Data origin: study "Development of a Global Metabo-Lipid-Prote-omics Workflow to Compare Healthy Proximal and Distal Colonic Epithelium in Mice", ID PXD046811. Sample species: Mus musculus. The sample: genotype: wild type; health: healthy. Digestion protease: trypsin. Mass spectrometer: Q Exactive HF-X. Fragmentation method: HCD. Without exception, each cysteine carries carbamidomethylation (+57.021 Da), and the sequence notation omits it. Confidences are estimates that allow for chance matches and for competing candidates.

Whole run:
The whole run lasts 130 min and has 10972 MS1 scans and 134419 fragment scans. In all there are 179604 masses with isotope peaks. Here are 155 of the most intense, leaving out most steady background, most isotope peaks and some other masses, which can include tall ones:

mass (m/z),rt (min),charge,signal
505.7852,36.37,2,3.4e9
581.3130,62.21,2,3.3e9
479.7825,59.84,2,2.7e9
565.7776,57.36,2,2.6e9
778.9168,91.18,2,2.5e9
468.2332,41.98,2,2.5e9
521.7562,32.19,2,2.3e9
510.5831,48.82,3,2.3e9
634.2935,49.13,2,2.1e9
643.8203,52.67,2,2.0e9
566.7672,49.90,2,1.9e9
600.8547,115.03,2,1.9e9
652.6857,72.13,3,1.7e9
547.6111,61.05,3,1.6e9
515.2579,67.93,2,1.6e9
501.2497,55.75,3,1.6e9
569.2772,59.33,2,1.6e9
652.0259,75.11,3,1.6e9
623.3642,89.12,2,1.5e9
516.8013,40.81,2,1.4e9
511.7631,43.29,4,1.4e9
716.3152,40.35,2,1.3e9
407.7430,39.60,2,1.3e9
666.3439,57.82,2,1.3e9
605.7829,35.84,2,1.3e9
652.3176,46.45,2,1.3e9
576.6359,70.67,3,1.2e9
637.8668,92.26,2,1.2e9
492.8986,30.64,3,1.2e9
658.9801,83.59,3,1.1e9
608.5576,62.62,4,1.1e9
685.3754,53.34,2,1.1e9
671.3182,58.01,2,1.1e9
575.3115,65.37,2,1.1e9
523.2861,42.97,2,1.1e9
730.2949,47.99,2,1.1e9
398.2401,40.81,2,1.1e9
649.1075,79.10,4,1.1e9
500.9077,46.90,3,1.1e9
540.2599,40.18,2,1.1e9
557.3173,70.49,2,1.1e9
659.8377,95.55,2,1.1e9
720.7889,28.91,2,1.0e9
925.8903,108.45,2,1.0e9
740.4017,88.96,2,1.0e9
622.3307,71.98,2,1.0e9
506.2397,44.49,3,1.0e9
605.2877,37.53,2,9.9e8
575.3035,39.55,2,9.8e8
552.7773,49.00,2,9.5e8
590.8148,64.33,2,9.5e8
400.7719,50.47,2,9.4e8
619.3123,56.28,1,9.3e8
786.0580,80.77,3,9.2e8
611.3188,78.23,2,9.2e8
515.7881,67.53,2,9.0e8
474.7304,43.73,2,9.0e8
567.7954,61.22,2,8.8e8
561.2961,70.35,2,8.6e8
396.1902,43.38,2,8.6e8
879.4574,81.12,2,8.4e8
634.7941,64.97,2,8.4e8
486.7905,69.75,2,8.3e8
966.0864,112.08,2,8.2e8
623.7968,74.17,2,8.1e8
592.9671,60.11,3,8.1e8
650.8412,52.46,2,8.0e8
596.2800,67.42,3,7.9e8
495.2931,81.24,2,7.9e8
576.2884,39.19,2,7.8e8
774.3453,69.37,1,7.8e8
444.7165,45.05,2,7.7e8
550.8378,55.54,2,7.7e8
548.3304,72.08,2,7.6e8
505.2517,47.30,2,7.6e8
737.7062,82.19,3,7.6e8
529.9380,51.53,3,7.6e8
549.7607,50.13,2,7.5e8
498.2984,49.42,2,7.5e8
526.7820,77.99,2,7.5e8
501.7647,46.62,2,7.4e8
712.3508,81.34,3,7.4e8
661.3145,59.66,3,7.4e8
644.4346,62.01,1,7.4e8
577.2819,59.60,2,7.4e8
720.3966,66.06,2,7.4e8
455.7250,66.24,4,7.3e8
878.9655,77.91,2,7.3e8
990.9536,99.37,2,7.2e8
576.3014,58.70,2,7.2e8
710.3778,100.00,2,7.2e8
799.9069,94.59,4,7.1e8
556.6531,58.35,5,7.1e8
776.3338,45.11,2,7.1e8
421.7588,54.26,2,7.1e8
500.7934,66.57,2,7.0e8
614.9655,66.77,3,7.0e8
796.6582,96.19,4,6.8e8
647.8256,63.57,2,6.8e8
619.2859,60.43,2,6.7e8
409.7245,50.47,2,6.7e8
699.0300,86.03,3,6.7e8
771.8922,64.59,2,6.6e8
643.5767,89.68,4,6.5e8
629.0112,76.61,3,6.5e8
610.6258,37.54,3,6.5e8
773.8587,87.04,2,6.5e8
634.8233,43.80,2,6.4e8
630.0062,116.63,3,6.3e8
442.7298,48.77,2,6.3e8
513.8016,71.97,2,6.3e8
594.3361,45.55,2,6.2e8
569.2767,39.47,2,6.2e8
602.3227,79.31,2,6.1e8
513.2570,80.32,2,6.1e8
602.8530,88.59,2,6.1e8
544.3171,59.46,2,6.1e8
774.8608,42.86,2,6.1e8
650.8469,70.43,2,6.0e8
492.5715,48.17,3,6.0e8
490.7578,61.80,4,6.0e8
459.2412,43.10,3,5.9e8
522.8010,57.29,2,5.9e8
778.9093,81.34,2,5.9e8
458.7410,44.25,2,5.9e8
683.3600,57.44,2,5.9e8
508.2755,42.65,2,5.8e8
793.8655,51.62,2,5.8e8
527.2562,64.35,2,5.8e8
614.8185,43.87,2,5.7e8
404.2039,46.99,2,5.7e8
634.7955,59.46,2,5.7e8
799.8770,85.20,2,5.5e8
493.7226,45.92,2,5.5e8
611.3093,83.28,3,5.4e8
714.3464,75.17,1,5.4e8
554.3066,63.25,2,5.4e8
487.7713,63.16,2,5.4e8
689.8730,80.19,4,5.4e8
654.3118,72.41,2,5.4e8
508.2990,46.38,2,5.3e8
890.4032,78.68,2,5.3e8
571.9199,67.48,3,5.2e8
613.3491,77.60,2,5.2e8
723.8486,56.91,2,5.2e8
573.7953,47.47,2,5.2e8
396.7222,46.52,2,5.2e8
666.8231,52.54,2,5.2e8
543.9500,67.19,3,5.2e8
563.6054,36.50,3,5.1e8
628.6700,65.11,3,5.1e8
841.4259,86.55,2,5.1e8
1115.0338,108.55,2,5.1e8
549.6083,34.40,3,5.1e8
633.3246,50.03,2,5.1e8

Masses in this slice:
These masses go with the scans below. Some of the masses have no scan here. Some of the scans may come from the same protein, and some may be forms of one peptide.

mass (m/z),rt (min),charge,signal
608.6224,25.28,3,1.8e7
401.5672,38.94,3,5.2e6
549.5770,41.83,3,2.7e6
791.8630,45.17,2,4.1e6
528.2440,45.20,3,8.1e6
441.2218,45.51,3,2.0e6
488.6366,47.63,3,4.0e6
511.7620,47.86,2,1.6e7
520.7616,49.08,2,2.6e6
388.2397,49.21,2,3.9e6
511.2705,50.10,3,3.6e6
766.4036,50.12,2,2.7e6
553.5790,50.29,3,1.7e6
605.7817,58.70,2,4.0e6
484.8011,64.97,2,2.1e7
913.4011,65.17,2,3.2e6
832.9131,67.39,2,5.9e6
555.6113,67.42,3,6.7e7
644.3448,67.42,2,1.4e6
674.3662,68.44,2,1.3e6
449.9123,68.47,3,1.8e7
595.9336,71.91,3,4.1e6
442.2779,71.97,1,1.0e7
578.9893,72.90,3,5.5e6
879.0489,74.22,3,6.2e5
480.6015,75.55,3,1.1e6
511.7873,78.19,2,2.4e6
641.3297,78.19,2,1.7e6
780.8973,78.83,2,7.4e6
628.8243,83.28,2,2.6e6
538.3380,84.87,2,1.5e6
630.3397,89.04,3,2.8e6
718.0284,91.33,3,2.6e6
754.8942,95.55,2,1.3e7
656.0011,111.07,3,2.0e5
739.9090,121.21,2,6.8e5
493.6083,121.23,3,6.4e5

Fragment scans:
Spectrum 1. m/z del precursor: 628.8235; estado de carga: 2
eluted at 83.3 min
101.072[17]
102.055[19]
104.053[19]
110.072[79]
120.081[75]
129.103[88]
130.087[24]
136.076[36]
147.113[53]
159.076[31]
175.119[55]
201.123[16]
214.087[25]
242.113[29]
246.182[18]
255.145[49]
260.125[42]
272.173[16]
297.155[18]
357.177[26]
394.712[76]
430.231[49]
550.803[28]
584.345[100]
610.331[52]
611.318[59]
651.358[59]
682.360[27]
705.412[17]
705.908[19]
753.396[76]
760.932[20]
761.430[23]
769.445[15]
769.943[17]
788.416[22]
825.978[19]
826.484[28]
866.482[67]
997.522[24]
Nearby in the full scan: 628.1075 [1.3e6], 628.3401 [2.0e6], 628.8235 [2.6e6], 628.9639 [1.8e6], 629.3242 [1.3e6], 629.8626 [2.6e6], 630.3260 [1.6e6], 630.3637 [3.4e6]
Matched peaks:
* 147.113 = y1 +K
* 246.182 = y2 +V
* 682.360 = y5 +CYL
* 753.396 = y6 +A
* 866.482 = y7 +L
* 997.522 = y8 +M
* 159.076 = b2 +TG
* 260.125 = b3 +T
* 129.103 = y1-H2O
* 130.087 = y1-NH3
* 242.113 = b3-H2O
* 104.053 = imm M
* 136.076 = imm Y
Top hit: TGTMLACYLVK (prob. 99%)
Source protein: Dual specificity protein phosphatase 23 (Dusp23, Q6NT99)

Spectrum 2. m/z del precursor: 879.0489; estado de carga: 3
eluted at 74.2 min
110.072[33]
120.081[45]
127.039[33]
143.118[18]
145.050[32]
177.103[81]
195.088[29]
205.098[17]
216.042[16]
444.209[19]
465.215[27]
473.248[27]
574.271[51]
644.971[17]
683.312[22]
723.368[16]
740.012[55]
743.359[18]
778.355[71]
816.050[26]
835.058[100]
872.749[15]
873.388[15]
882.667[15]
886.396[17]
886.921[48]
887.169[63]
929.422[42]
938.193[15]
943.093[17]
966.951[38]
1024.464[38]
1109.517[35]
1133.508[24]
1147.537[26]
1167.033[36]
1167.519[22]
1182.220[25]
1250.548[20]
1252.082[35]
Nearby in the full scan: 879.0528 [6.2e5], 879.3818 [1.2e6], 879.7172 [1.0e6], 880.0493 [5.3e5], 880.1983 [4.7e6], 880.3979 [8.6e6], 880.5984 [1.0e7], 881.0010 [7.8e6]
Matched peaks:
* 1024.464 = y8
* 195.088 = b2 +HG
* 873.388 = precursor-NH3^3+
* 110.072 = imm H
Top hit: HGYYMTPCILTNCRDDMTCVK (prob. 60%)
Source protein: 4-trimethylaminobutyraldehyde dehydrogenase (Aldh9a1, Q9JLJ2), if the peptide is right

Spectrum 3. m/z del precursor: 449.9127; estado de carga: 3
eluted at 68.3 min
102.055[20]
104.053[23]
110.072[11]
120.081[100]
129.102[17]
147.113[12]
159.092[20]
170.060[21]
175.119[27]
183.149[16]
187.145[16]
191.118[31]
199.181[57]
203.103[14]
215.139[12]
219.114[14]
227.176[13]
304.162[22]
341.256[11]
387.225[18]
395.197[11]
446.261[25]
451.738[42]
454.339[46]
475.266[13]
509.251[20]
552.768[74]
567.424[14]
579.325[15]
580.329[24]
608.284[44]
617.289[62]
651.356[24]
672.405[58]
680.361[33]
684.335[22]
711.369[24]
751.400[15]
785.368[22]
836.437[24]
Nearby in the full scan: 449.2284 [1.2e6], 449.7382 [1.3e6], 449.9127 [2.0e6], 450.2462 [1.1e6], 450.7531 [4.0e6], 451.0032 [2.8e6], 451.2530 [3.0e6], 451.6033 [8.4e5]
Matched peaks:
* 175.119 = y1 +R
* 304.162 = y2 +E
* 651.356 = y5 +PHL
* 836.437 = y7 +NA
* 475.266 = y8^2+ +I
* 580.329 = y10^2+ +PL
* 387.225 = y10^3+
* 102.055 = imm E
* 104.053 = imm M
* 110.072 = imm H
Top hit: MGPLINAPHLER (prob. 99%)
Source protein: 4-trimethylaminobutyraldehyde dehydrogenase (Aldh9a1, Q9JLJ2)

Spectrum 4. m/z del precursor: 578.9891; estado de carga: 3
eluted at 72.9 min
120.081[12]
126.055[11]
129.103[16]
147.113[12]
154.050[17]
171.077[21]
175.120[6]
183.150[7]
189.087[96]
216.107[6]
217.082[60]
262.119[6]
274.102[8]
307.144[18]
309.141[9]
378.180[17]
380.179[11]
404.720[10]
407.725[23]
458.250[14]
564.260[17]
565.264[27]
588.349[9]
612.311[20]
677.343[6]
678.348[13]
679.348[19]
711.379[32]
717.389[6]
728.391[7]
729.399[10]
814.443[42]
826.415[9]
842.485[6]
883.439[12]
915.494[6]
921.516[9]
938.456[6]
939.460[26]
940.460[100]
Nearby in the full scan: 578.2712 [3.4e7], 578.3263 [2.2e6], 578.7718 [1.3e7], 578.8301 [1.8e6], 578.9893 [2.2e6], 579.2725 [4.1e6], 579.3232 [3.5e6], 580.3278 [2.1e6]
Matched peaks:
* 175.120 = y1 +R
* 588.349 = y5
* 717.389 = y6 +E
* 814.443 = y7 +P
* 407.725 = y7^2+
* 612.311 = b6
* 711.379 = b7 +V
* 404.720 = b8^2+ +P
* 921.516 = b9 +L
Top hit: RPGSVDVPLPESNIVR (prob. 90%)
Source protein: Galanin peptides (Gal, P47212)
Likely co-fragmented peptide: SEGGFIWACK, 2+, precursor 577.77. Ions: y1 147.113, b2 217.082, b3 274.102, y2 307.144, y3 378.180, y4 564.260, y5 677.343, y8 938.456

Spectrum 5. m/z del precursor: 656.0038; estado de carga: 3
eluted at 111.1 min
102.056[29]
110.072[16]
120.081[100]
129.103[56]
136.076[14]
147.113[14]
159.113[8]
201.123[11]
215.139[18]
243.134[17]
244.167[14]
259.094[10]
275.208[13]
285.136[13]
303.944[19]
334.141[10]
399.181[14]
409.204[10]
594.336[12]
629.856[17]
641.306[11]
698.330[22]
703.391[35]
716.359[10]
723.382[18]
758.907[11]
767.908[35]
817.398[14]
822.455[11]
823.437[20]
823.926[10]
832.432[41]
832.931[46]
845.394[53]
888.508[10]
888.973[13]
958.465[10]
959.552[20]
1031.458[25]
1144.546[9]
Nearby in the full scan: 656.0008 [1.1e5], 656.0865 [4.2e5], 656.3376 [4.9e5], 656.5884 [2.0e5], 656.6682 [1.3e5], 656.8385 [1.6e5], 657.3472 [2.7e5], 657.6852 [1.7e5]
Matched peaks:
* 147.113 = y1 +K
* 244.167 = y2 +P
* 723.382 = y6
* 822.455 = y7 +V
* 716.359 = b6
* 1031.458 = b9 +AED
* 1144.546 = b10 +L
* 129.103 = y1-H2O
* 102.056 = a1
* 120.081 = imm F
Top hit: ERITSEAEDLVANFFPK (prob. 90%)
Source protein: Proteasome activator complex subunit 3 (Psme3, P61290)

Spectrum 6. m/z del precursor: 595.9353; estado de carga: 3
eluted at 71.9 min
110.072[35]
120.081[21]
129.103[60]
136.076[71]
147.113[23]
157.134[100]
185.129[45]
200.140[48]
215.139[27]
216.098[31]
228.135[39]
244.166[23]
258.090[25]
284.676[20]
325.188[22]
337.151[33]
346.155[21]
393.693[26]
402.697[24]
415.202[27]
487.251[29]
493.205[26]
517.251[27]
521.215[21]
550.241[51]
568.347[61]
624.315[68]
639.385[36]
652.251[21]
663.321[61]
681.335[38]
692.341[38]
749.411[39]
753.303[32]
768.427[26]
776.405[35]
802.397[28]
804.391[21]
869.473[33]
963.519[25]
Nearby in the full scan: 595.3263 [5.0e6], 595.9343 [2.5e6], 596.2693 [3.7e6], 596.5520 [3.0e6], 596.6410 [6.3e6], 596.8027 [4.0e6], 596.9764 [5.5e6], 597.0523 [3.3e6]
Matched peaks:
* 550.241 = y4
* 663.321 = y5 +L
* 776.405 = y6 +I
* 517.251 = y8^2+ +PC
* 521.215 = b4
* 652.251 = b5 +M
* 753.303 = b6 +T
* 110.072 = imm H
* 136.076 = imm Y
Top hit: HGYYMTPCILTNCR (prob. 90%)
Source protein: 4-trimethylaminobutyraldehyde dehydrogenase (Aldh9a1, Q9JLJ2)

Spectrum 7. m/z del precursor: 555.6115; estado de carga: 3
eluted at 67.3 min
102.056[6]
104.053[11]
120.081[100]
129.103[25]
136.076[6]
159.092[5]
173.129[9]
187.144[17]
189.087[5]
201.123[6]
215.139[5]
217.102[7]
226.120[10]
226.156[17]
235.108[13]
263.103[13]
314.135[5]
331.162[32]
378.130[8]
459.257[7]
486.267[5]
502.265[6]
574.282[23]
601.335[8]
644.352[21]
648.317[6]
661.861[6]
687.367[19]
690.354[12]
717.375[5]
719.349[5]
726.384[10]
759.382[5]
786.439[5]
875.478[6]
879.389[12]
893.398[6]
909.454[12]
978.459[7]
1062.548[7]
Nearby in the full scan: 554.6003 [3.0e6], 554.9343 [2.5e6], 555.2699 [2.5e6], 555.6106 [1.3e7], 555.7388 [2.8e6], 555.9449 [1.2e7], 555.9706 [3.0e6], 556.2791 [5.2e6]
Matched peaks:
* 331.162 = y3 +PQS
* 459.257 = y4 +K
* 574.282 = y5 +D
* 687.367 = y6 +I
* 786.439 = y7 +V
* 1062.548 = y9 +FE
* 644.352 = y11^2+ +PK
* 759.382 = y13^2+ +DD
* 263.103 = b2 +FD
* 378.130 = b3 +D
* 879.389 = b7
* 978.459 = b8 +V
* 314.135 = y3-NH3
* 235.108 = a2
* 226.120 = int(PQ)
* 226.156 = int(PK)
* 502.265 = int(PKFE)
* 601.335 = int(PKFEV)
* 102.056 = imm E
* 120.081 = imm F
Top hit: FDDPKFEVIDKPQS (prob. 99%)
Source protein: ATP synthase peripheral stalk subunit F6, mitochondrial (Atp5pf, P97450)

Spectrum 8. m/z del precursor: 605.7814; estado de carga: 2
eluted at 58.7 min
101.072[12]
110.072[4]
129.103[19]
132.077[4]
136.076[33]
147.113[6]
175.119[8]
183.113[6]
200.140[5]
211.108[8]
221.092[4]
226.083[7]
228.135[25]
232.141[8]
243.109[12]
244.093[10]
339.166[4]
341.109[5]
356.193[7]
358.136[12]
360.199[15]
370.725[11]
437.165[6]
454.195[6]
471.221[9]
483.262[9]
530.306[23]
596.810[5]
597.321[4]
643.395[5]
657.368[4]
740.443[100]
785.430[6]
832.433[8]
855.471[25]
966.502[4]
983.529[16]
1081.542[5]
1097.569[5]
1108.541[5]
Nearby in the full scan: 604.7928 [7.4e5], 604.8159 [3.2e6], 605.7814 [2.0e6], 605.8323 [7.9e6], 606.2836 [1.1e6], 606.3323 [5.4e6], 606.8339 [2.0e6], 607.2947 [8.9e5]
Matched peaks:
* 147.113 = y1 +K
* 221.092 = b2 +YG
* 129.103 = y1-H2O
* 101.072 = imm Q
* 136.076 = imm Y
Top hit: YGNFQQYYK (prob. 90%)
Source protein: Interferon induced protein with tetratricopeptide repeats 1B like 2 (Ifit1bl2, Q3U687)
Likely co-fragmented peptide: INQDPLGIQGR, 2+, precursor 605.83. Ions: y1 175.119, b2 228.135, y2 232.141, b3 356.193, y3 360.199, b4 471.221, y5 530.306, y7 740.443, y8 855.471, y9 983.529, y10 1097.569

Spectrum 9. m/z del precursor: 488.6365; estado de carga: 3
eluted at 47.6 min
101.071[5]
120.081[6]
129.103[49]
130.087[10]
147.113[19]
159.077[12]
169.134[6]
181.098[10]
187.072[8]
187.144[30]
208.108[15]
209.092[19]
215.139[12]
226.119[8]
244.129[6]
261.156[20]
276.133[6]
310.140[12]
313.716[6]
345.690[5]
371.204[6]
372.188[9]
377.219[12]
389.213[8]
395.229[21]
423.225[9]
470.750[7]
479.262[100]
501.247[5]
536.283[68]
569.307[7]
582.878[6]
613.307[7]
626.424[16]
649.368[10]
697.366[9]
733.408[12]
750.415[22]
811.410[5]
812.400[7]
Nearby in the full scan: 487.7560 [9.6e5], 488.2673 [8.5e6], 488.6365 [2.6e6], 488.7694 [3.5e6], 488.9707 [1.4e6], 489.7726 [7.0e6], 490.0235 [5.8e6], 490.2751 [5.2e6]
Matched peaks:
* 147.113 = y1 +K
* 626.424 = y6
* 313.716 = y6^2+
* 582.878 = y11^2+
* 187.072 = b2 +DA
* 129.103 = y1-H2O
* 130.087 = y1-NH3
* 159.077 = a2
* 101.071 = imm Q
Top hit: DALKGPQKPAVLVK (prob. 90%)
Source protein: Dihydroorotate dehydrogenase (quinone), mitochondrial (Dhodh, O35435)

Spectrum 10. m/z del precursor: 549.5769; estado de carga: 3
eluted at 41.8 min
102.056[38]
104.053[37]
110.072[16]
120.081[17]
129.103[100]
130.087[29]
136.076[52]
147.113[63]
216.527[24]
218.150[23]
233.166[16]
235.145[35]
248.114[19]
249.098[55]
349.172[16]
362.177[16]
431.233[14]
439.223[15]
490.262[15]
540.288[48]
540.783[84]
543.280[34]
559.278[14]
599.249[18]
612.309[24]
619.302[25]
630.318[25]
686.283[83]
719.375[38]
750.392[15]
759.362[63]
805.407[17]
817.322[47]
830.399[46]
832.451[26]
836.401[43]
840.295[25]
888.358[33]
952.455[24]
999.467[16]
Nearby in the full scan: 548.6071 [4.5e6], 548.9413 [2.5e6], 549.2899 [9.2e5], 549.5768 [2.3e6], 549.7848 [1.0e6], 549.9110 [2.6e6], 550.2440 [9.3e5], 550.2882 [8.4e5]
Matched peaks:
* 147.113 = y1 +K
* 439.223 = y3 +YE
* 599.249 = y4 +C
* 686.283 = y5 +S
* 817.322 = y6 +M
* 888.358 = y7 +A
* 630.318 = b6
* 759.362 = b7 +E
* 830.399 = b8 +A
* 129.103 = y1-H2O
* 130.087 = y1-NH3
* 612.309 = b6-H2O
* 102.056 = imm E
* 104.053 = imm M
* 136.076 = imm Y
Top hit: LRGDTSEAMSCYEK (prob. 99%)
Source protein: Interferon induced protein with tetratricopeptide repeats 1B like 2 (Ifit1bl2, Q3U687)

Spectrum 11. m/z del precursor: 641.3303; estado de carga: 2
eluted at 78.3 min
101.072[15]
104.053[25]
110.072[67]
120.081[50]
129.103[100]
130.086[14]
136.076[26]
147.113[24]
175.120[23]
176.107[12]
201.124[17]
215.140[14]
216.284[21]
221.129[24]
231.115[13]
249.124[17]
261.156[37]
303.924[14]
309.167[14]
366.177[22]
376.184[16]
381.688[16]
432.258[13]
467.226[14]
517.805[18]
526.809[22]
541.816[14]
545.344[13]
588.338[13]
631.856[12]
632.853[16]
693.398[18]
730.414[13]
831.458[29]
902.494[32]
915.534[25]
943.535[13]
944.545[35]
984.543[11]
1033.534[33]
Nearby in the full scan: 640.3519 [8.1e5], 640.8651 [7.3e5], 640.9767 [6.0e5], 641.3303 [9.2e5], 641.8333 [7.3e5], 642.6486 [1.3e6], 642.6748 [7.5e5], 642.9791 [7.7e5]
Matched peaks:
* 175.120 = y1 +R
* 730.414 = y6
* 831.458 = y7 +T
* 902.494 = y8 +A
* 1033.534 = y9 +M
* 249.124 = b2 +FT
* 231.115 = b2-H2O
* 221.129 = a2
* 104.053 = imm M
* 120.081 = imm F
Top hit: FTMATEEAIIR (prob. 99%)
Source protein: Major vault protein (Mvp, Q3THX5)

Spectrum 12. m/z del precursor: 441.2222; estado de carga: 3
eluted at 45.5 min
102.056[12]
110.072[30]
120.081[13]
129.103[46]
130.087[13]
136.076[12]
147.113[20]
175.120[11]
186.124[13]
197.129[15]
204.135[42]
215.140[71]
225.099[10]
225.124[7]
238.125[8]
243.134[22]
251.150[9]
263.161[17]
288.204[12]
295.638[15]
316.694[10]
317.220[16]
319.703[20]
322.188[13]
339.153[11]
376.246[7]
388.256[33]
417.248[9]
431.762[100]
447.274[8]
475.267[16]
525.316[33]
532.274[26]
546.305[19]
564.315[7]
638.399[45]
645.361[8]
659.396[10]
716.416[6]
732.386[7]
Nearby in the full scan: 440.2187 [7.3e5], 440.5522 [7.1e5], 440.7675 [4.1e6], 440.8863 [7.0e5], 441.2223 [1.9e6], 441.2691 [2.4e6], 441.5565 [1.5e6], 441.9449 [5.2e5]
Matched peaks:
* 175.120 = y1 +R
* 288.204 = y2 +L
* 417.248 = y3 +E
* 532.274 = y4 +D
* 645.361 = y5 +L
* 732.386 = y6 +S
* 225.099 = b2 +SH
* 238.125 = b4^2+ +IH
* 295.638 = b5^2+ +D
* 339.153 = b6^2+ +S
* 102.056 = imm E
* 110.072 = imm H
Top hit: SHIHDSLDELR (prob. 99%)
Source protein: Interferon induced protein with tetratricopeptide repeats 1B like 2 (Ifit1bl2, Q3U687)
Likely co-fragmented peptide: EILHAIGK, 2+, precursor 440.77. Ions: y1 147.113, y2 204.135, b2 243.134, y3 317.220, y4 388.256, y5 525.316, b5 564.315, y6 638.399

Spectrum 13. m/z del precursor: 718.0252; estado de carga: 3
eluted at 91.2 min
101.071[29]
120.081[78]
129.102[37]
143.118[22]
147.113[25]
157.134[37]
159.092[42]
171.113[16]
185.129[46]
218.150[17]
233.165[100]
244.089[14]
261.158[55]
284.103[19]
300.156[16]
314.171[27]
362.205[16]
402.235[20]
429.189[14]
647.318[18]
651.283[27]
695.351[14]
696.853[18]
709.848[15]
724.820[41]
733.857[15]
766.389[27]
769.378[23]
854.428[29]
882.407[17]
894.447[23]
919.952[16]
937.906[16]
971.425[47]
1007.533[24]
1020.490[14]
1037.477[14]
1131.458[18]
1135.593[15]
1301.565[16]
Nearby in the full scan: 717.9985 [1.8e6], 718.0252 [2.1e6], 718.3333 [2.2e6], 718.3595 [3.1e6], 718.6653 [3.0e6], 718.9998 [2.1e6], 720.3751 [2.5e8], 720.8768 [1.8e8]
Matched peaks:
* 147.113 = y1 +K
* 218.150 = y2 +A
* 733.857 = y12^2+
* 769.378 = y13^2+ +A
* 854.428 = y15^2+ +GL
* 919.952 = y16^2+ +M
* 185.129 = b2 +LA
* 314.171 = b3 +E
* 129.102 = y1-H2O
* 157.134 = a2
* 101.071 = imm Q
* 120.081 = imm F
Top hit: LAEMGLATQAFHYCEVIAK (prob. 90%)
Source protein: Protein transport protein Sec16A (Sec16a, E9QAT4)
Likely co-fragmented peptide: WNQLQAFWGTGK, 2+, precursor 718.36. Ions: y4 362.205, b3 429.189, y6 695.351, y7 766.389, y8 894.447, y9 1007.533, y10 1135.593

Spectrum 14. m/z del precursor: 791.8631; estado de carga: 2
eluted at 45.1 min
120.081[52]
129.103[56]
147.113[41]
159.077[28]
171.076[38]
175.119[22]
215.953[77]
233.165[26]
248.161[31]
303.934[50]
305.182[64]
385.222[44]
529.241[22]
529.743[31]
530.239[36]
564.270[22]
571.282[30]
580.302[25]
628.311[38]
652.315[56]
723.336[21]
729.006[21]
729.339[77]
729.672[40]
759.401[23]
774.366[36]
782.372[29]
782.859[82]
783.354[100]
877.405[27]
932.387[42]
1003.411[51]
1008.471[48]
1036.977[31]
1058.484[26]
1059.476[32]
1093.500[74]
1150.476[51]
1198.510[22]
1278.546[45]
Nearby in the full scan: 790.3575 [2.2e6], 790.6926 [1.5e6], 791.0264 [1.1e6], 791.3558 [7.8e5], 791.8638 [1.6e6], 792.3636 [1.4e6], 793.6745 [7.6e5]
Matched peaks:
* 147.113 = y1 +K
* 248.161 = y2 +T
* 305.182 = y3 +G
* 580.302 = y5 +FQ
* 1198.510 = y10
* 385.222 = b3 +RLD
* 932.387 = b7
* 1003.411 = b8 +A
* 1150.476 = b9 +F
* 1278.546 = b10 +Q
* 129.103 = y1-H2O
* 782.859 = precursor-H2O^2+
* 783.354 = precursor-NH3^2+
* 120.081 = imm F
Top hit: RLDECEEAFQGTK (prob. 99%)
Source protein: Proteasome activator complex subunit 3 (Psme3, P61290)

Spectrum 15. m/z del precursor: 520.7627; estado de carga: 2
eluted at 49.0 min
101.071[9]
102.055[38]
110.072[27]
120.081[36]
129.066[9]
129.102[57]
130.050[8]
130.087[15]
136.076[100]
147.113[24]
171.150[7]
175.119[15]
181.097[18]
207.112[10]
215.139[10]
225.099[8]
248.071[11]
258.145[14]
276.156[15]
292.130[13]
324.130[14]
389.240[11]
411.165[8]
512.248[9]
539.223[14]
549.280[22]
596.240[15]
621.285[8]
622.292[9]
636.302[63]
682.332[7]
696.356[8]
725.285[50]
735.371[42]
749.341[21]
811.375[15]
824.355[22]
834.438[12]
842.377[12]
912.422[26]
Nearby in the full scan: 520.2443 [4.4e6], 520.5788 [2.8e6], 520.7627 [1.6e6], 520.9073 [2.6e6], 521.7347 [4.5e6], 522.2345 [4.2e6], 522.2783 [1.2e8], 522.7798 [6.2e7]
Matched peaks:
* 175.119 = y1 +R
* 682.332 = y5
* 811.375 = y6 +E
* 912.422 = y7 +T
* 512.248 = precursor-NH3^2+
* 102.055 = imm E
* 120.081 = imm F
Top hit: KTESWFSR (prob. 90%)
Source protein: Protein transport protein Sec16A (Sec16a, E9QAT4)
Likely co-fragmented peptide: DAHSQGEVVSCLEK, 3+, precursor 520.25. Ions: y1 147.113, y2 276.156, b3 324.130, y3 389.240, b4 411.165, b5 539.223, b6 596.240, y5 636.302, b7 725.285, y6 735.371, b8 824.355, y7 834.438

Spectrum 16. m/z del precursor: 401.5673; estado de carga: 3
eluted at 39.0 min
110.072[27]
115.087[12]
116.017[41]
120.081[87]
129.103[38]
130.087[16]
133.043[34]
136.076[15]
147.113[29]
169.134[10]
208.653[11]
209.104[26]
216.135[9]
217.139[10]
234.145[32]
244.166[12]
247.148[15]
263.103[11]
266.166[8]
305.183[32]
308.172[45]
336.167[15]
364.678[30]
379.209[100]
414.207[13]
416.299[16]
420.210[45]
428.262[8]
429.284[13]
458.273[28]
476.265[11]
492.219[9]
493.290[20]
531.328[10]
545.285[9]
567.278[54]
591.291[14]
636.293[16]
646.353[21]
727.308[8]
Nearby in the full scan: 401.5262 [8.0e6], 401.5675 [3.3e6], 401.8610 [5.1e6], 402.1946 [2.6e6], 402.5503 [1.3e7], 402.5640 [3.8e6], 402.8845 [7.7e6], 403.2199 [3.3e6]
Matched peaks:
* 147.113 = y1 +K
* 416.299 = y3 +IR
* 208.653 = y3^2+
* 531.328 = y4 +D
* 266.166 = y4^2+
* 646.353 = y5 +D
* 458.273 = b4
* 129.103 = y1-H2O
* 130.087 = y1-NH3
Top hit: SRLTVDDIRK (prob. 90%)
Source protein: Glucose-6-phosphate 1-dehydrogenase X (G6pdx, Q00612)
Likely co-fragmented peptide: AHVAPCFDASK, 3+, precursor 401.53. Ions: b2 209.104, y2 234.145, y3 305.183, b3 308.172, b4 379.209, y4 420.210, b5 476.265, y5 567.278, b6 636.293, y6 727.308

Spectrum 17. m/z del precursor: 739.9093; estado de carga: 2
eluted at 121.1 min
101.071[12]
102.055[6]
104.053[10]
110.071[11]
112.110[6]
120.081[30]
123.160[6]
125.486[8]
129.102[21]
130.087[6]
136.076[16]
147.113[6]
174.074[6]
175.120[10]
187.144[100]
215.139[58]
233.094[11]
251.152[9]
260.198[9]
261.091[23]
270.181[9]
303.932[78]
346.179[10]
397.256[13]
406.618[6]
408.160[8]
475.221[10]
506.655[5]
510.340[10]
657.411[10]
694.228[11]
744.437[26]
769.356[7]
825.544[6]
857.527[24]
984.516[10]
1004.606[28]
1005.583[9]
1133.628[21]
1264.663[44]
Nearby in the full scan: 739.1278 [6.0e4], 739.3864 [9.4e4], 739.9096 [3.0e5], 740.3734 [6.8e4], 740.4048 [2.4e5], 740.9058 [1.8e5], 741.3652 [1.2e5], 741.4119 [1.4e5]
Matched peaks:
* 147.113 = y1 +K
* 260.198 = y2 +L
* 397.256 = y3 +H
* 510.340 = y4 +L
* 657.411 = y5 +F
* 744.437 = y6 +S
* 857.527 = y7 +L
* 1004.606 = y8 +F
* 1133.628 = y9 +E
* 1264.663 = y10 +M
* 215.139 = b2 +TI
* 346.179 = b3 +M
* 475.221 = b4 +E
* 129.102 = y1-H2O
* 130.087 = y1-NH3
* 187.144 = a2
* 233.094 = int(ME-CO)
* 251.152 = int(LH)
* 261.091 = int(ME)
* 408.160 = int(MEF)
* 102.055 = imm E
* 104.053 = imm M
* 110.071 = imm H
* 120.081 = imm F
Top hit: TIMEFLSFLHLK (prob. 99%)
Source protein: Galanin peptides (Gal, P47212)

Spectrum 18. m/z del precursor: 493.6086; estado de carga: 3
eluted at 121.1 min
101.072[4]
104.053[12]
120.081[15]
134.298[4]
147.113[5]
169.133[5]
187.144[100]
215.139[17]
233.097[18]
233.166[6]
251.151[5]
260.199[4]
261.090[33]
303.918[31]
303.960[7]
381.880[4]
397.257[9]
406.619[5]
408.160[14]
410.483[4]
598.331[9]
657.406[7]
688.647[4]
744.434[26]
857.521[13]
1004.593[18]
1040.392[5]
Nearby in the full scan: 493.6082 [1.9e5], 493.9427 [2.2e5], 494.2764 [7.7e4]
The same neutral mass as scan 17, at another charge and at about the same time. The peaks in common include that scan's b2, y1, y2, y3, y5, y6, y7 and y8.
Matched peaks:
* 147.113 = y1 +K
* 260.199 = y2 +L
* 397.257 = y3 +H
* 657.406 = y5 +FL
* 744.434 = y6 +S
* 857.521 = y7 +L
* 1004.593 = y8 +F
* 215.139 = b2 +TI
* 187.144 = a2
* 233.097 = int(ME-CO)
* 251.151 = int(LH)
* 261.090 = int(ME)
* 408.160 = int(MEF)
* 104.053 = imm M
* 120.081 = imm F
Top hit: TIMEFLSFLHLK (prob. 99%)
Source protein: Galanin peptides (Gal, P47212)

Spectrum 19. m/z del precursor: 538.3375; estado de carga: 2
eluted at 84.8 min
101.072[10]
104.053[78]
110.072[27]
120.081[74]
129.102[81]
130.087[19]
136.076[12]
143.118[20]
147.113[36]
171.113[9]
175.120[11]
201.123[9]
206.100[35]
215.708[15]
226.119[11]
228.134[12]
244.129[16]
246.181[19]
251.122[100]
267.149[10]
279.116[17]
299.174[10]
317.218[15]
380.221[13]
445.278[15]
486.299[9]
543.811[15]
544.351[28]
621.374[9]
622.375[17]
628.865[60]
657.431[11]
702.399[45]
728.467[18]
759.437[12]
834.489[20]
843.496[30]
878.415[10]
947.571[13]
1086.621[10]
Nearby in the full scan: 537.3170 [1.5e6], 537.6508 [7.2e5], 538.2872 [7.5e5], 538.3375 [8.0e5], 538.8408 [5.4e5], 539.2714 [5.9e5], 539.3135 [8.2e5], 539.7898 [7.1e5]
Matched peaks:
* 147.113 = y1 +K
* 246.181 = y2 +V
* 834.489 = y7
* 947.571 = y8 +L
* 129.102 = y1-H2O
* 130.087 = y1-NH3
* 120.081 = imm F
Top hit: KLAAFWLVK (prob. 99%)
Source protein: Regulator of microtubule dynamics protein 1 (Rmdn1, Q9DCV4)

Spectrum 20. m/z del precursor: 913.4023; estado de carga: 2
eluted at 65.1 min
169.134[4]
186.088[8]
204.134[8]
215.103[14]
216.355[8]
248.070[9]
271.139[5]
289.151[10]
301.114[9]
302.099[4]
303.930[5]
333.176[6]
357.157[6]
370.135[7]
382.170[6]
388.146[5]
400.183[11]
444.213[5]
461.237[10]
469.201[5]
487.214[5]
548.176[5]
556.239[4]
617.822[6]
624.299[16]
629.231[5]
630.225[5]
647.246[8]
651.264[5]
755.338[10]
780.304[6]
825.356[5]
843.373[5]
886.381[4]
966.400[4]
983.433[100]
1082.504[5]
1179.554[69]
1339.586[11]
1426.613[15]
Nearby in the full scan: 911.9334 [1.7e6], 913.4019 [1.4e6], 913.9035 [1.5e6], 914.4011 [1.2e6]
Matched peaks:
* 204.134 = y2 +GK
* 333.176 = y3 +E
* 461.237 = y4 +Q
* 624.299 = y5 +Y
* 755.338 = y6 +M
* 886.381 = y7 +M
* 983.433 = y8 +P
* 1082.504 = y9 +V
* 1179.554 = y10 +P
* 1339.586 = y11 +C
* 1426.613 = y12 +S
* 215.103 = b2 +VD
* 400.183 = b4 +GQ
* 487.214 = b5 +S
* 647.246 = b6 +C
* 843.373 = b8 +PV
* 444.213 = y4-NH3
* 966.400 = y8-NH3
* 382.170 = b4-H2O
* 469.201 = b5-H2O
* 629.231 = b6-H2O
* 630.225 = b6-NH3
* 825.356 = b8-H2O
* 186.088 = int(GQ)
* 248.070 = int(SC)
* 301.114 = int(DGQ)
* 357.157 = int(CPV)
* 388.146 = int(DGQS)
* 651.264 = int(PMMYQ)
* 780.304 = int(PMMYQE)
Top hit: VDGQSCPVPMMYQEGK (prob. 99%)
Source protein: Antithrombin-III (Serpinc1, P32261)

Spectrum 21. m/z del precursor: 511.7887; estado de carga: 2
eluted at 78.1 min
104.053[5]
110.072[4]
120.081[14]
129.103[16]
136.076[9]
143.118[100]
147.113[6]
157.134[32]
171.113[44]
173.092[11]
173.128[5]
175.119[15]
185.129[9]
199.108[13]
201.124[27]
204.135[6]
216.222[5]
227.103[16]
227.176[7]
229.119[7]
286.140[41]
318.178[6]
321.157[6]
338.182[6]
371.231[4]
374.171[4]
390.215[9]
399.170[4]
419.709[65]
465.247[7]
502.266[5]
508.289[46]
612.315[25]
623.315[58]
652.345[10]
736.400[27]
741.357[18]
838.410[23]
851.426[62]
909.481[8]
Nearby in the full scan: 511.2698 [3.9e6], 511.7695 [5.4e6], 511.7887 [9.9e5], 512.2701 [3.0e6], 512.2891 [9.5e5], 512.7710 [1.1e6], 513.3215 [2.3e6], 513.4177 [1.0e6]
Matched peaks:
* 147.113 = y1 +K
* 204.135 = y2 +G
* 390.215 = y3 +W
* 652.345 = y5 +YV
* 909.481 = y8 +GSI
* 171.113 = b2 +LG
* 371.231 = b4 +SI
* 129.103 = y1-H2O
* 143.118 = a2
* 136.076 = imm Y
Top hit: LGSIYVWGK (prob. 99%)
Source protein: Sucrase-isomaltase, intestinal (Sis, F8VQM5)

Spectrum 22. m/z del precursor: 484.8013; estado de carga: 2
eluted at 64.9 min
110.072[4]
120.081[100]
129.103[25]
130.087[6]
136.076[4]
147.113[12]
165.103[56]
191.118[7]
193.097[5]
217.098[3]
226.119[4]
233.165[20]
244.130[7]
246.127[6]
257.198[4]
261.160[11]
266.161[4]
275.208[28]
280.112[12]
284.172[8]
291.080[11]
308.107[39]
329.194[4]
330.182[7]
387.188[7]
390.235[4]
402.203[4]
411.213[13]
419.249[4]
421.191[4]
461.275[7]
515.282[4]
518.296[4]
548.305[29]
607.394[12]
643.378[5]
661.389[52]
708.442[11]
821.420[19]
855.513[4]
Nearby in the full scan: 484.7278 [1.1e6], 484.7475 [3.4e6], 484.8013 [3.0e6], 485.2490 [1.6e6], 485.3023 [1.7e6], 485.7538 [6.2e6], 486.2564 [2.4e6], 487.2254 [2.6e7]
Matched peaks:
* 147.113 = y1 +K
* 284.172 = y2 +H
* 607.394 = y5 +PLL
* 708.442 = y6 +T
* 855.513 = y7 +F
* 261.160 = b2 +IF
* 129.103 = y1-H2O
* 130.087 = y1-NH3
* 266.161 = y2-H2O
* 233.165 = a2
* 110.072 = imm H
* 120.081 = imm F
Top hit: IFTPLLHK (prob. 99%)
Source protein: Glucose-6-phosphate 1-dehydrogenase X (G6pdx, Q00612) (or a close relative)

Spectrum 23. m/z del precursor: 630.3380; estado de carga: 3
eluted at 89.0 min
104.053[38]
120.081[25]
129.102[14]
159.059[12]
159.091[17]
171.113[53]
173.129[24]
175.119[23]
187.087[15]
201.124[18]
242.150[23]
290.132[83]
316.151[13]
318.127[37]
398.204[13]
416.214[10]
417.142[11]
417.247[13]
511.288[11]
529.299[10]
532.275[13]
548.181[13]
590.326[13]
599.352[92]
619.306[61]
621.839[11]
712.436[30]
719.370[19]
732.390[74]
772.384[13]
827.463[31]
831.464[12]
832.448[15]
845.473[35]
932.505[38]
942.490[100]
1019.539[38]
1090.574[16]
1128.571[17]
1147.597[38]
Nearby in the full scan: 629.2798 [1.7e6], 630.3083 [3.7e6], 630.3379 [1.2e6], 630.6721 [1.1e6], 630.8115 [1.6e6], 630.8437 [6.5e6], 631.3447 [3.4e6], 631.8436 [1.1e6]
Matched peaks:
* 175.119 = y1 +R
* 590.326 = y5
* 719.370 = y6 +E
* 832.448 = y7 +L
* 201.124 = b2 +LS
* 529.299 = b5 +KAE
* 772.384 = b7 +QD
* 511.288 = b5-H2O
* 173.129 = a2
Top hit: LSKAEQDIATLEQSISR (prob. 90%)
Source protein: Leucine-rich repeat flightless-interacting protein 2 (Lrrfip2, Q91WK0)
Likely co-fragmented peptide: IGASSLLSDIER, 2+, precursor 630.84. Ions: b2 171.113, b3 242.150, b5 416.214, y3 417.247, y4 532.275, y5 619.306, y6 732.390, y7 845.473, y8 932.505, y9 1019.539, y10 1090.574, y11 1147.597

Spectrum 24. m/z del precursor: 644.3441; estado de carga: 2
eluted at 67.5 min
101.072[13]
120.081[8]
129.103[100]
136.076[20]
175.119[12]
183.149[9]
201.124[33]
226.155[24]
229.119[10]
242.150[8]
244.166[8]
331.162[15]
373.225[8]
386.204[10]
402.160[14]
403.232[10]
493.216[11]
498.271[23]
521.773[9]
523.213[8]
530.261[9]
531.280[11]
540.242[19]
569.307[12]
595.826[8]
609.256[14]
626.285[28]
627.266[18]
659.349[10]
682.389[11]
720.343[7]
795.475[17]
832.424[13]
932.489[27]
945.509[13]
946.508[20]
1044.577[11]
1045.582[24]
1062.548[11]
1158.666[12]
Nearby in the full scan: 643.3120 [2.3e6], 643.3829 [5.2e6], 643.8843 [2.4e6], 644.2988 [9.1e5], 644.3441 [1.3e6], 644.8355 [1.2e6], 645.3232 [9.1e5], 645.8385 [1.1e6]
Matched peaks:
* 331.162 = y3 +PQS
* 1062.548 = y9
* 595.826 = y10^2+ +K
* 226.155 = b2 +PK
* 373.225 = b3 +F
* 101.072 = imm Q
* 120.081 = imm F
Top hit: PKFEVIDKPQS (prob. 45%)
Source protein: ATP synthase peripheral stalk subunit F6, mitochondrial (Atp5pf, P97450), if the peptide is right

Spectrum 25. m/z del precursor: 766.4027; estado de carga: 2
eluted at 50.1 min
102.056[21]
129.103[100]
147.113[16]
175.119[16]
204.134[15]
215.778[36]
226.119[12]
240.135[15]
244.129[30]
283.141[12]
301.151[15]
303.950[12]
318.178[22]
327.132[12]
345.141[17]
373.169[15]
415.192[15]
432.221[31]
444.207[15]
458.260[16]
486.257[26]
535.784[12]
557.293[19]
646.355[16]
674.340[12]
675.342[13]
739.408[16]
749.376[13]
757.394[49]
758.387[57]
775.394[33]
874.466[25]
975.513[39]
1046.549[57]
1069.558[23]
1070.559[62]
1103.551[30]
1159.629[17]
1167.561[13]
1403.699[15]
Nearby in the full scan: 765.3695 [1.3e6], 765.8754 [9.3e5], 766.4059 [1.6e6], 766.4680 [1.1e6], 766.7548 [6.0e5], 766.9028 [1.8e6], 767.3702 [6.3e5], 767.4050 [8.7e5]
Matched peaks:
* 147.113 = y1 +K
* 204.134 = y2 +G
* 318.178 = y3 +N
* 432.221 = y4 +N
* 646.355 = y6 +TI
* 775.394 = y7 +E
* 874.466 = y8 +V
* 975.513 = y9 +T
* 1046.549 = y10 +A
* 1159.629 = y11 +I
* 1403.699 = y13 +DE
* 244.129 = b2 +KD
* 373.169 = b3 +E
* 486.257 = b4 +I
* 557.293 = b5 +A
* 129.103 = y1-H2O
* 301.151 = y3-NH3
* 415.192 = y4-NH3
* 226.119 = b2-H2O
* 458.260 = a4
* 757.394 = precursor-H2O^2+
* 102.056 = imm E
Top hit: KDEIATVETINNGK (prob. 99%)
Source protein: 4-trimethylaminobutyraldehyde dehydrogenase (Aldh9a1, Q9JLJ2)

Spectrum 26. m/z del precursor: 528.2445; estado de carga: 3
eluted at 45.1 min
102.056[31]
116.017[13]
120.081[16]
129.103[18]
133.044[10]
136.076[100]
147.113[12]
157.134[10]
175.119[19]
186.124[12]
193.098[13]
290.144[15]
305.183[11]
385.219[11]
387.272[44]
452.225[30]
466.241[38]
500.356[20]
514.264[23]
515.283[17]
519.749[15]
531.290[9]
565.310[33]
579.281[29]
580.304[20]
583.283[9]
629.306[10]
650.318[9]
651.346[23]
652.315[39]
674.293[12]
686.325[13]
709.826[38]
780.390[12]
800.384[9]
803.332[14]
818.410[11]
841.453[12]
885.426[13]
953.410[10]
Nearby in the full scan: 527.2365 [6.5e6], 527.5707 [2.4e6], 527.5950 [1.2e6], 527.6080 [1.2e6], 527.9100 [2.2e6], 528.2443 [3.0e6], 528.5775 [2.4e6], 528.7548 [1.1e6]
Same neutral mass as scan 14, in a different charge state and at about the same time. The peaks in common include scan 14's b3, y1, y3 and y5.
Matched peaks:
* 147.113 = y1 +K
* 305.183 = y3 +GT
* 580.304 = y5 +FQ
* 651.346 = y6 +A
* 780.390 = y7 +E
* 385.219 = b3 +RLD
* 514.264 = b4 +E
* 674.293 = b5 +C
* 803.332 = b6 +E
* 129.103 = y1-H2O
* 102.056 = imm E
* 120.081 = imm F
* 133.044 = imm C(cam)
Top hit: RLDECEEAFQGTK (prob. 99%)
Source protein: Proteasome activator complex subunit 3 (Psme3, P61290)

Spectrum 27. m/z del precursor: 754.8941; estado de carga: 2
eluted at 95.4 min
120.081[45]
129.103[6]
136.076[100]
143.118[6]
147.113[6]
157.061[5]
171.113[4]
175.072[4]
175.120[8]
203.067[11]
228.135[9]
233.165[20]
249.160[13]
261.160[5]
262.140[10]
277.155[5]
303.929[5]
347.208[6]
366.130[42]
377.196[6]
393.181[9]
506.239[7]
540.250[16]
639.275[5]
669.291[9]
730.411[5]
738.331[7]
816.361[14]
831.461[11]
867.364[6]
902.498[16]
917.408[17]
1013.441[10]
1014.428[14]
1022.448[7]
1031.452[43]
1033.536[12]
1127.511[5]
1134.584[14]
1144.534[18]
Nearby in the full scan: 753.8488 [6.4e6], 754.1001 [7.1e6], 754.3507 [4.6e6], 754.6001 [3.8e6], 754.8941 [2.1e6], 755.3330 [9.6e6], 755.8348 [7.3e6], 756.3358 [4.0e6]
Compared with scan 11, this peptide measures about 227.13 Da heavier. Recurring here: scan 11's y1, y6, y7, y8 and y9.
Matched peaks:
* 175.120 = y1 +R
* 730.411 = y6
* 831.461 = y7 +T
* 902.498 = y8 +A
* 1033.536 = y9 +M
* 1134.584 = y10 +T
* 171.113 = b2 +GL
* 228.135 = b3 +G
* 143.118 = a2
* 120.081 = imm F
Top hit: GLGFTMATEEAIIR (prob. 99%)
Source protein: Major vault protein (Mvp, Q3THX5)

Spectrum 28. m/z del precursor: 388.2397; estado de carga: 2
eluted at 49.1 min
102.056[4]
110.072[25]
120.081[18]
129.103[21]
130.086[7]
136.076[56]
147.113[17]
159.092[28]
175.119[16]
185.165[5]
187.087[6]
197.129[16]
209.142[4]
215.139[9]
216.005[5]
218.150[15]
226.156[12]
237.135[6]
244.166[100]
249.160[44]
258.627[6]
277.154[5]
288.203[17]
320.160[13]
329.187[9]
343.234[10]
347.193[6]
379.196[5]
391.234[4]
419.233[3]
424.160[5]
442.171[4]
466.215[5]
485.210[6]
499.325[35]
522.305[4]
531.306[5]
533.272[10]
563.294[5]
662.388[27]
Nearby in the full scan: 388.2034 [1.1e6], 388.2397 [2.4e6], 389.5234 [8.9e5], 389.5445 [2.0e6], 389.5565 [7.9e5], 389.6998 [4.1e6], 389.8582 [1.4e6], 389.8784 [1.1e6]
Matched peaks:
* 147.113 = y1 +K
* 244.166 = y2 +P
* 343.234 = y3 +V
* 499.325 = y5 +GV
* 662.388 = y6 +Y
* 277.154 = b2 +IY
* 129.103 = y1-H2O
* 130.086 = y1-NH3
* 226.156 = y2-H2O
* 249.160 = a2
* 197.129 = int(VP)
* 320.160 = int(YGV)
* 136.076 = imm Y
Top hit: IYGVVPK (prob. 99%)
Source protein: Ribonuclease T2-B (Rnaset2b, C0HKG6)

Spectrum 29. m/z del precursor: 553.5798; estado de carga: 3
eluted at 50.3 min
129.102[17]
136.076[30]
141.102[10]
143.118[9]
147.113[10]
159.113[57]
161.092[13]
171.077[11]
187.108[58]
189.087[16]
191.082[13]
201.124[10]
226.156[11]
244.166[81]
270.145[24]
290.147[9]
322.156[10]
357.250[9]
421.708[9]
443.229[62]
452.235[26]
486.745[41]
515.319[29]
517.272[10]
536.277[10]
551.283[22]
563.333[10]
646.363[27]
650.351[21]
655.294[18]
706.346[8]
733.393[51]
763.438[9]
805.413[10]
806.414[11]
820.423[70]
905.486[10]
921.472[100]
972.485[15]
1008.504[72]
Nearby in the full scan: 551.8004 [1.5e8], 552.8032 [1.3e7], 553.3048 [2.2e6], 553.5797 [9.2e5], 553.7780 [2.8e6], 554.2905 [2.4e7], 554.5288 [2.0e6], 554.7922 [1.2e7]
Matched peaks:
* 147.113 = y1 +K
* 563.333 = y4 +PYR
* 655.294 = y10^2+
* 129.102 = y1-H2O
* 322.156 = a2
* 136.076 = imm Y
Top hit: YWYDSEHDPYRK (prob. 90%)
Source protein: Protein transport protein Sec16A (Sec16a, E9QAT4)

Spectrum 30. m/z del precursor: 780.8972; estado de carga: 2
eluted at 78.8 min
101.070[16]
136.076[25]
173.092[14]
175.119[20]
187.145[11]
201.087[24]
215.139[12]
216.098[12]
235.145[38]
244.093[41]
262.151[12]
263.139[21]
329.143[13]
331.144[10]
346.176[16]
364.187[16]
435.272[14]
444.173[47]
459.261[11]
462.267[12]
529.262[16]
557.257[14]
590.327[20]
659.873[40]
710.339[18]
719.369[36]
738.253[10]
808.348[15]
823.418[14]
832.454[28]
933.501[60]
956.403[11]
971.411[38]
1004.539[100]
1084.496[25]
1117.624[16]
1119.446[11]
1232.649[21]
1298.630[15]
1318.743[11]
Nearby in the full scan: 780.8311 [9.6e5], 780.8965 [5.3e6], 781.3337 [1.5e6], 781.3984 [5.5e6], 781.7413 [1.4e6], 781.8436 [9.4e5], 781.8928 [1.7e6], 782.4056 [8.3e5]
Compared with scan 23, the neutral mass is about 328.21 Da lighter. Recurring here: scan 23's y1, y5, y6 and y7. Moved by the same mass: that scan's b5 to 201.087 (b2 here), b7 to 444.173 (b4 here).
Matched peaks:
* 175.119 = y1 +R
* 262.151 = y2 +S
* 462.267 = y4 +SI
* 590.327 = y5 +Q
* 719.369 = y6 +E
* 832.454 = y7 +L
* 933.501 = y8 +T
* 1004.539 = y9 +A
* 1117.624 = y10 +I
* 1232.649 = y11 +D
* 201.087 = b2 +AE
* 329.143 = b3 +Q
* 444.173 = b4 +D
* 557.257 = b5 +I
* 173.092 = a2
* 529.262 = a5
* 187.145 = int(TL-CO)
* 215.139 = int(TL)
* 216.098 = int(QS)
* 244.093 = int(QD)
* 101.070 = imm Q
Top hit: AEQDIATLEQSISR (prob. 99%)
Source protein: Leucine-rich repeat flightless-interacting protein 2 (Lrrfip2, Q91WK0)

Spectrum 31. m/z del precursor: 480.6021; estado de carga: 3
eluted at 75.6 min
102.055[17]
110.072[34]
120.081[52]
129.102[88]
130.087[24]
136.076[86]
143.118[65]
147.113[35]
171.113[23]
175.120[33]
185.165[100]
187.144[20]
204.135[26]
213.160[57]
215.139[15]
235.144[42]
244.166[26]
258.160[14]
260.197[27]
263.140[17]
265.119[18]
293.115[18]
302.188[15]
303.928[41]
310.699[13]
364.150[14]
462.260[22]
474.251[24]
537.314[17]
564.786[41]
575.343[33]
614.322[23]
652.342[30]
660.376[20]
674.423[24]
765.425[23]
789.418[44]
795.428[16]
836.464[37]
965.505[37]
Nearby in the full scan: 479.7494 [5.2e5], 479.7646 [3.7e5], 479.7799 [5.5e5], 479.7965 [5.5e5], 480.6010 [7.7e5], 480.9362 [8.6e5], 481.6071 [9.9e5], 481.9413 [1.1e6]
Matched peaks:
* 175.120 = y1 +R
* 537.314 = y4 +YAK
* 652.342 = y5 +D
* 765.425 = y6 +L
* 836.464 = y7 +A
* 965.505 = y8 +E
* 564.786 = y9^2+ +Y
* 614.322 = y10^2+ +V
* 213.160 = b2 +VL
* 474.251 = y8-H2O^2+
* 185.165 = a2
* 364.150 = int(YEA)
* 102.055 = imm E
* 136.076 = imm Y
Top hit: VLVYEALDYAKR (prob. 99%)
Source protein: Regulator of microtubule dynamics protein 1 (Rmdn1, Q9DCV4)

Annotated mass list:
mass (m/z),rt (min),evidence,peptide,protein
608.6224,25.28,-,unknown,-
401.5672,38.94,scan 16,SRLTVDDIRK,G6pdx
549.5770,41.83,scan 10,LRGDTSEAMSCYEK,Ifit1bl2
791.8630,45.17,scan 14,RLDECEEAFQGTK,Psme3
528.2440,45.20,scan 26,RLDECEEAFQGTK,Psme3
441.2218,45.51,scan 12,SHIHDSLDELR,Ifit1bl2
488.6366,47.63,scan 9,DALKGPQKPAVLVK,Dhodh
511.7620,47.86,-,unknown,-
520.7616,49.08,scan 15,KTESWFSR,Sec16a
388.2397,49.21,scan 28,IYGVVPK,Rnaset2b
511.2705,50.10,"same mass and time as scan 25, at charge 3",KDEIATVETINNGK,Aldh9a1
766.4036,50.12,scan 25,KDEIATVETINNGK,Aldh9a1
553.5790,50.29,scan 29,YWYDSEHDPYRK,Sec16a
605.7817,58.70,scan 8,YGNFQQYYK,Ifit1bl2
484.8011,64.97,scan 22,IFTPLLHK,G6pdx (or a close relative)
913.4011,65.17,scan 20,VDGQSCPVPMMYQEGK,Serpinc1
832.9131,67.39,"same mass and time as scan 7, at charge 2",FDDPKFEVIDKPQS,Atp5pf
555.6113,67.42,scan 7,FDDPKFEVIDKPQS,Atp5pf
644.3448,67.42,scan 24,PKFEVIDKPQS (only a guess),"Atp5pf, if the peptide is right"
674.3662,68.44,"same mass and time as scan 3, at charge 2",MGPLINAPHLER,Aldh9a1
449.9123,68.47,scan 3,MGPLINAPHLER,Aldh9a1
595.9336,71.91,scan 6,HGYYMTPCILTNCR,Aldh9a1
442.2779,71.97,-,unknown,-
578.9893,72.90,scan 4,RPGSVDVPLPESNIVR,Gal
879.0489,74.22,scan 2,HGYYMTPCILTNCRDDMTCVK (uncertain),"Aldh9a1, if the peptide is right"
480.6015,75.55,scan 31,VLVYEALDYAKR,Rmdn1
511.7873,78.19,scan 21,LGSIYVWGK,Sis
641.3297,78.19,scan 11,FTMATEEAIIR,Mvp
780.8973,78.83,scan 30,AEQDIATLEQSISR,Lrrfip2
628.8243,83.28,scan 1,TGTMLACYLVK,Dusp23
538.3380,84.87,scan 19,KLAAFWLVK,Rmdn1
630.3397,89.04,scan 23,LSKAEQDIATLEQSISR,Lrrfip2
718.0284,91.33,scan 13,LAEMGLATQAFHYCEVIAK,Sec16a
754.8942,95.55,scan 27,GLGFTMATEEAIIR,Mvp
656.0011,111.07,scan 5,ERITSEAEDLVANFFPK,Psme3
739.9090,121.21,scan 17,TIMEFLSFLHLK,Gal
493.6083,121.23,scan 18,TIMEFLSFLHLK,Gal

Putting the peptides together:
- Scans 3, 6 and 25: 3 peptides of 4-trimethylaminobutyraldehyde dehydrogenase (Aldh9a1, Q9JLJ2). These scans cover residues 88-101, 327-338 and 369-382 of its 494 residues. Scan 2 may belong here too.
- Scans 4, 17 and 18: 2 peptides of Galanin peptides (Gal, P47212). These scans cover residues 74-101 of its 124 residues.
- Scans 5, 14 and 26: 2 peptides of Proteasome activator complex subunit 3 (Psme3, P61290). These scans cover residues 20-36 and 88-100 of its 254 residues.
- Scans 8, 10 and 12: 3 peptides of Interferon induced protein with tetratricopeptide repeats 1B like 2 (Ifit1bl2, Q3U687). These scans cover residues 17-27, 378-386 and 441-454 of its 466 residues.
- Scans 11 and 27: 2 peptides of Major vault protein (Mvp, Q3THX5). These scans cover residues 5-18 of its 870 residues.
- Scans 13, 15 and 29: 3 peptides of Protein transport protein Sec16A (Sec16a, E9QAT4). These scans cover residues 1306-1317, 1828-1846 and 2124-2131 of its 2357 residues.
- Scans 16 and 22: 2 peptides of Glucose-6-phosphate 1-dehydrogenase X (G6pdx, Q00612). These scans cover residues 73-82 and 464-471 of its 515 residues. 1 of the peptides could also come from a close relative.
- Scans 19 and 31: 2 peptides of Regulator of microtubule dynamics protein 1 (Rmdn1, Q9DCV4). These scans cover residues 136-147 and 272-280 of its 305 residues.
- Scans 23 and 30: 2 peptides of Leucine-rich repeat flightless-interacting protein 2 (Lrrfip2, Q91WK0). These scans cover residues 331-347 of its 415 residues.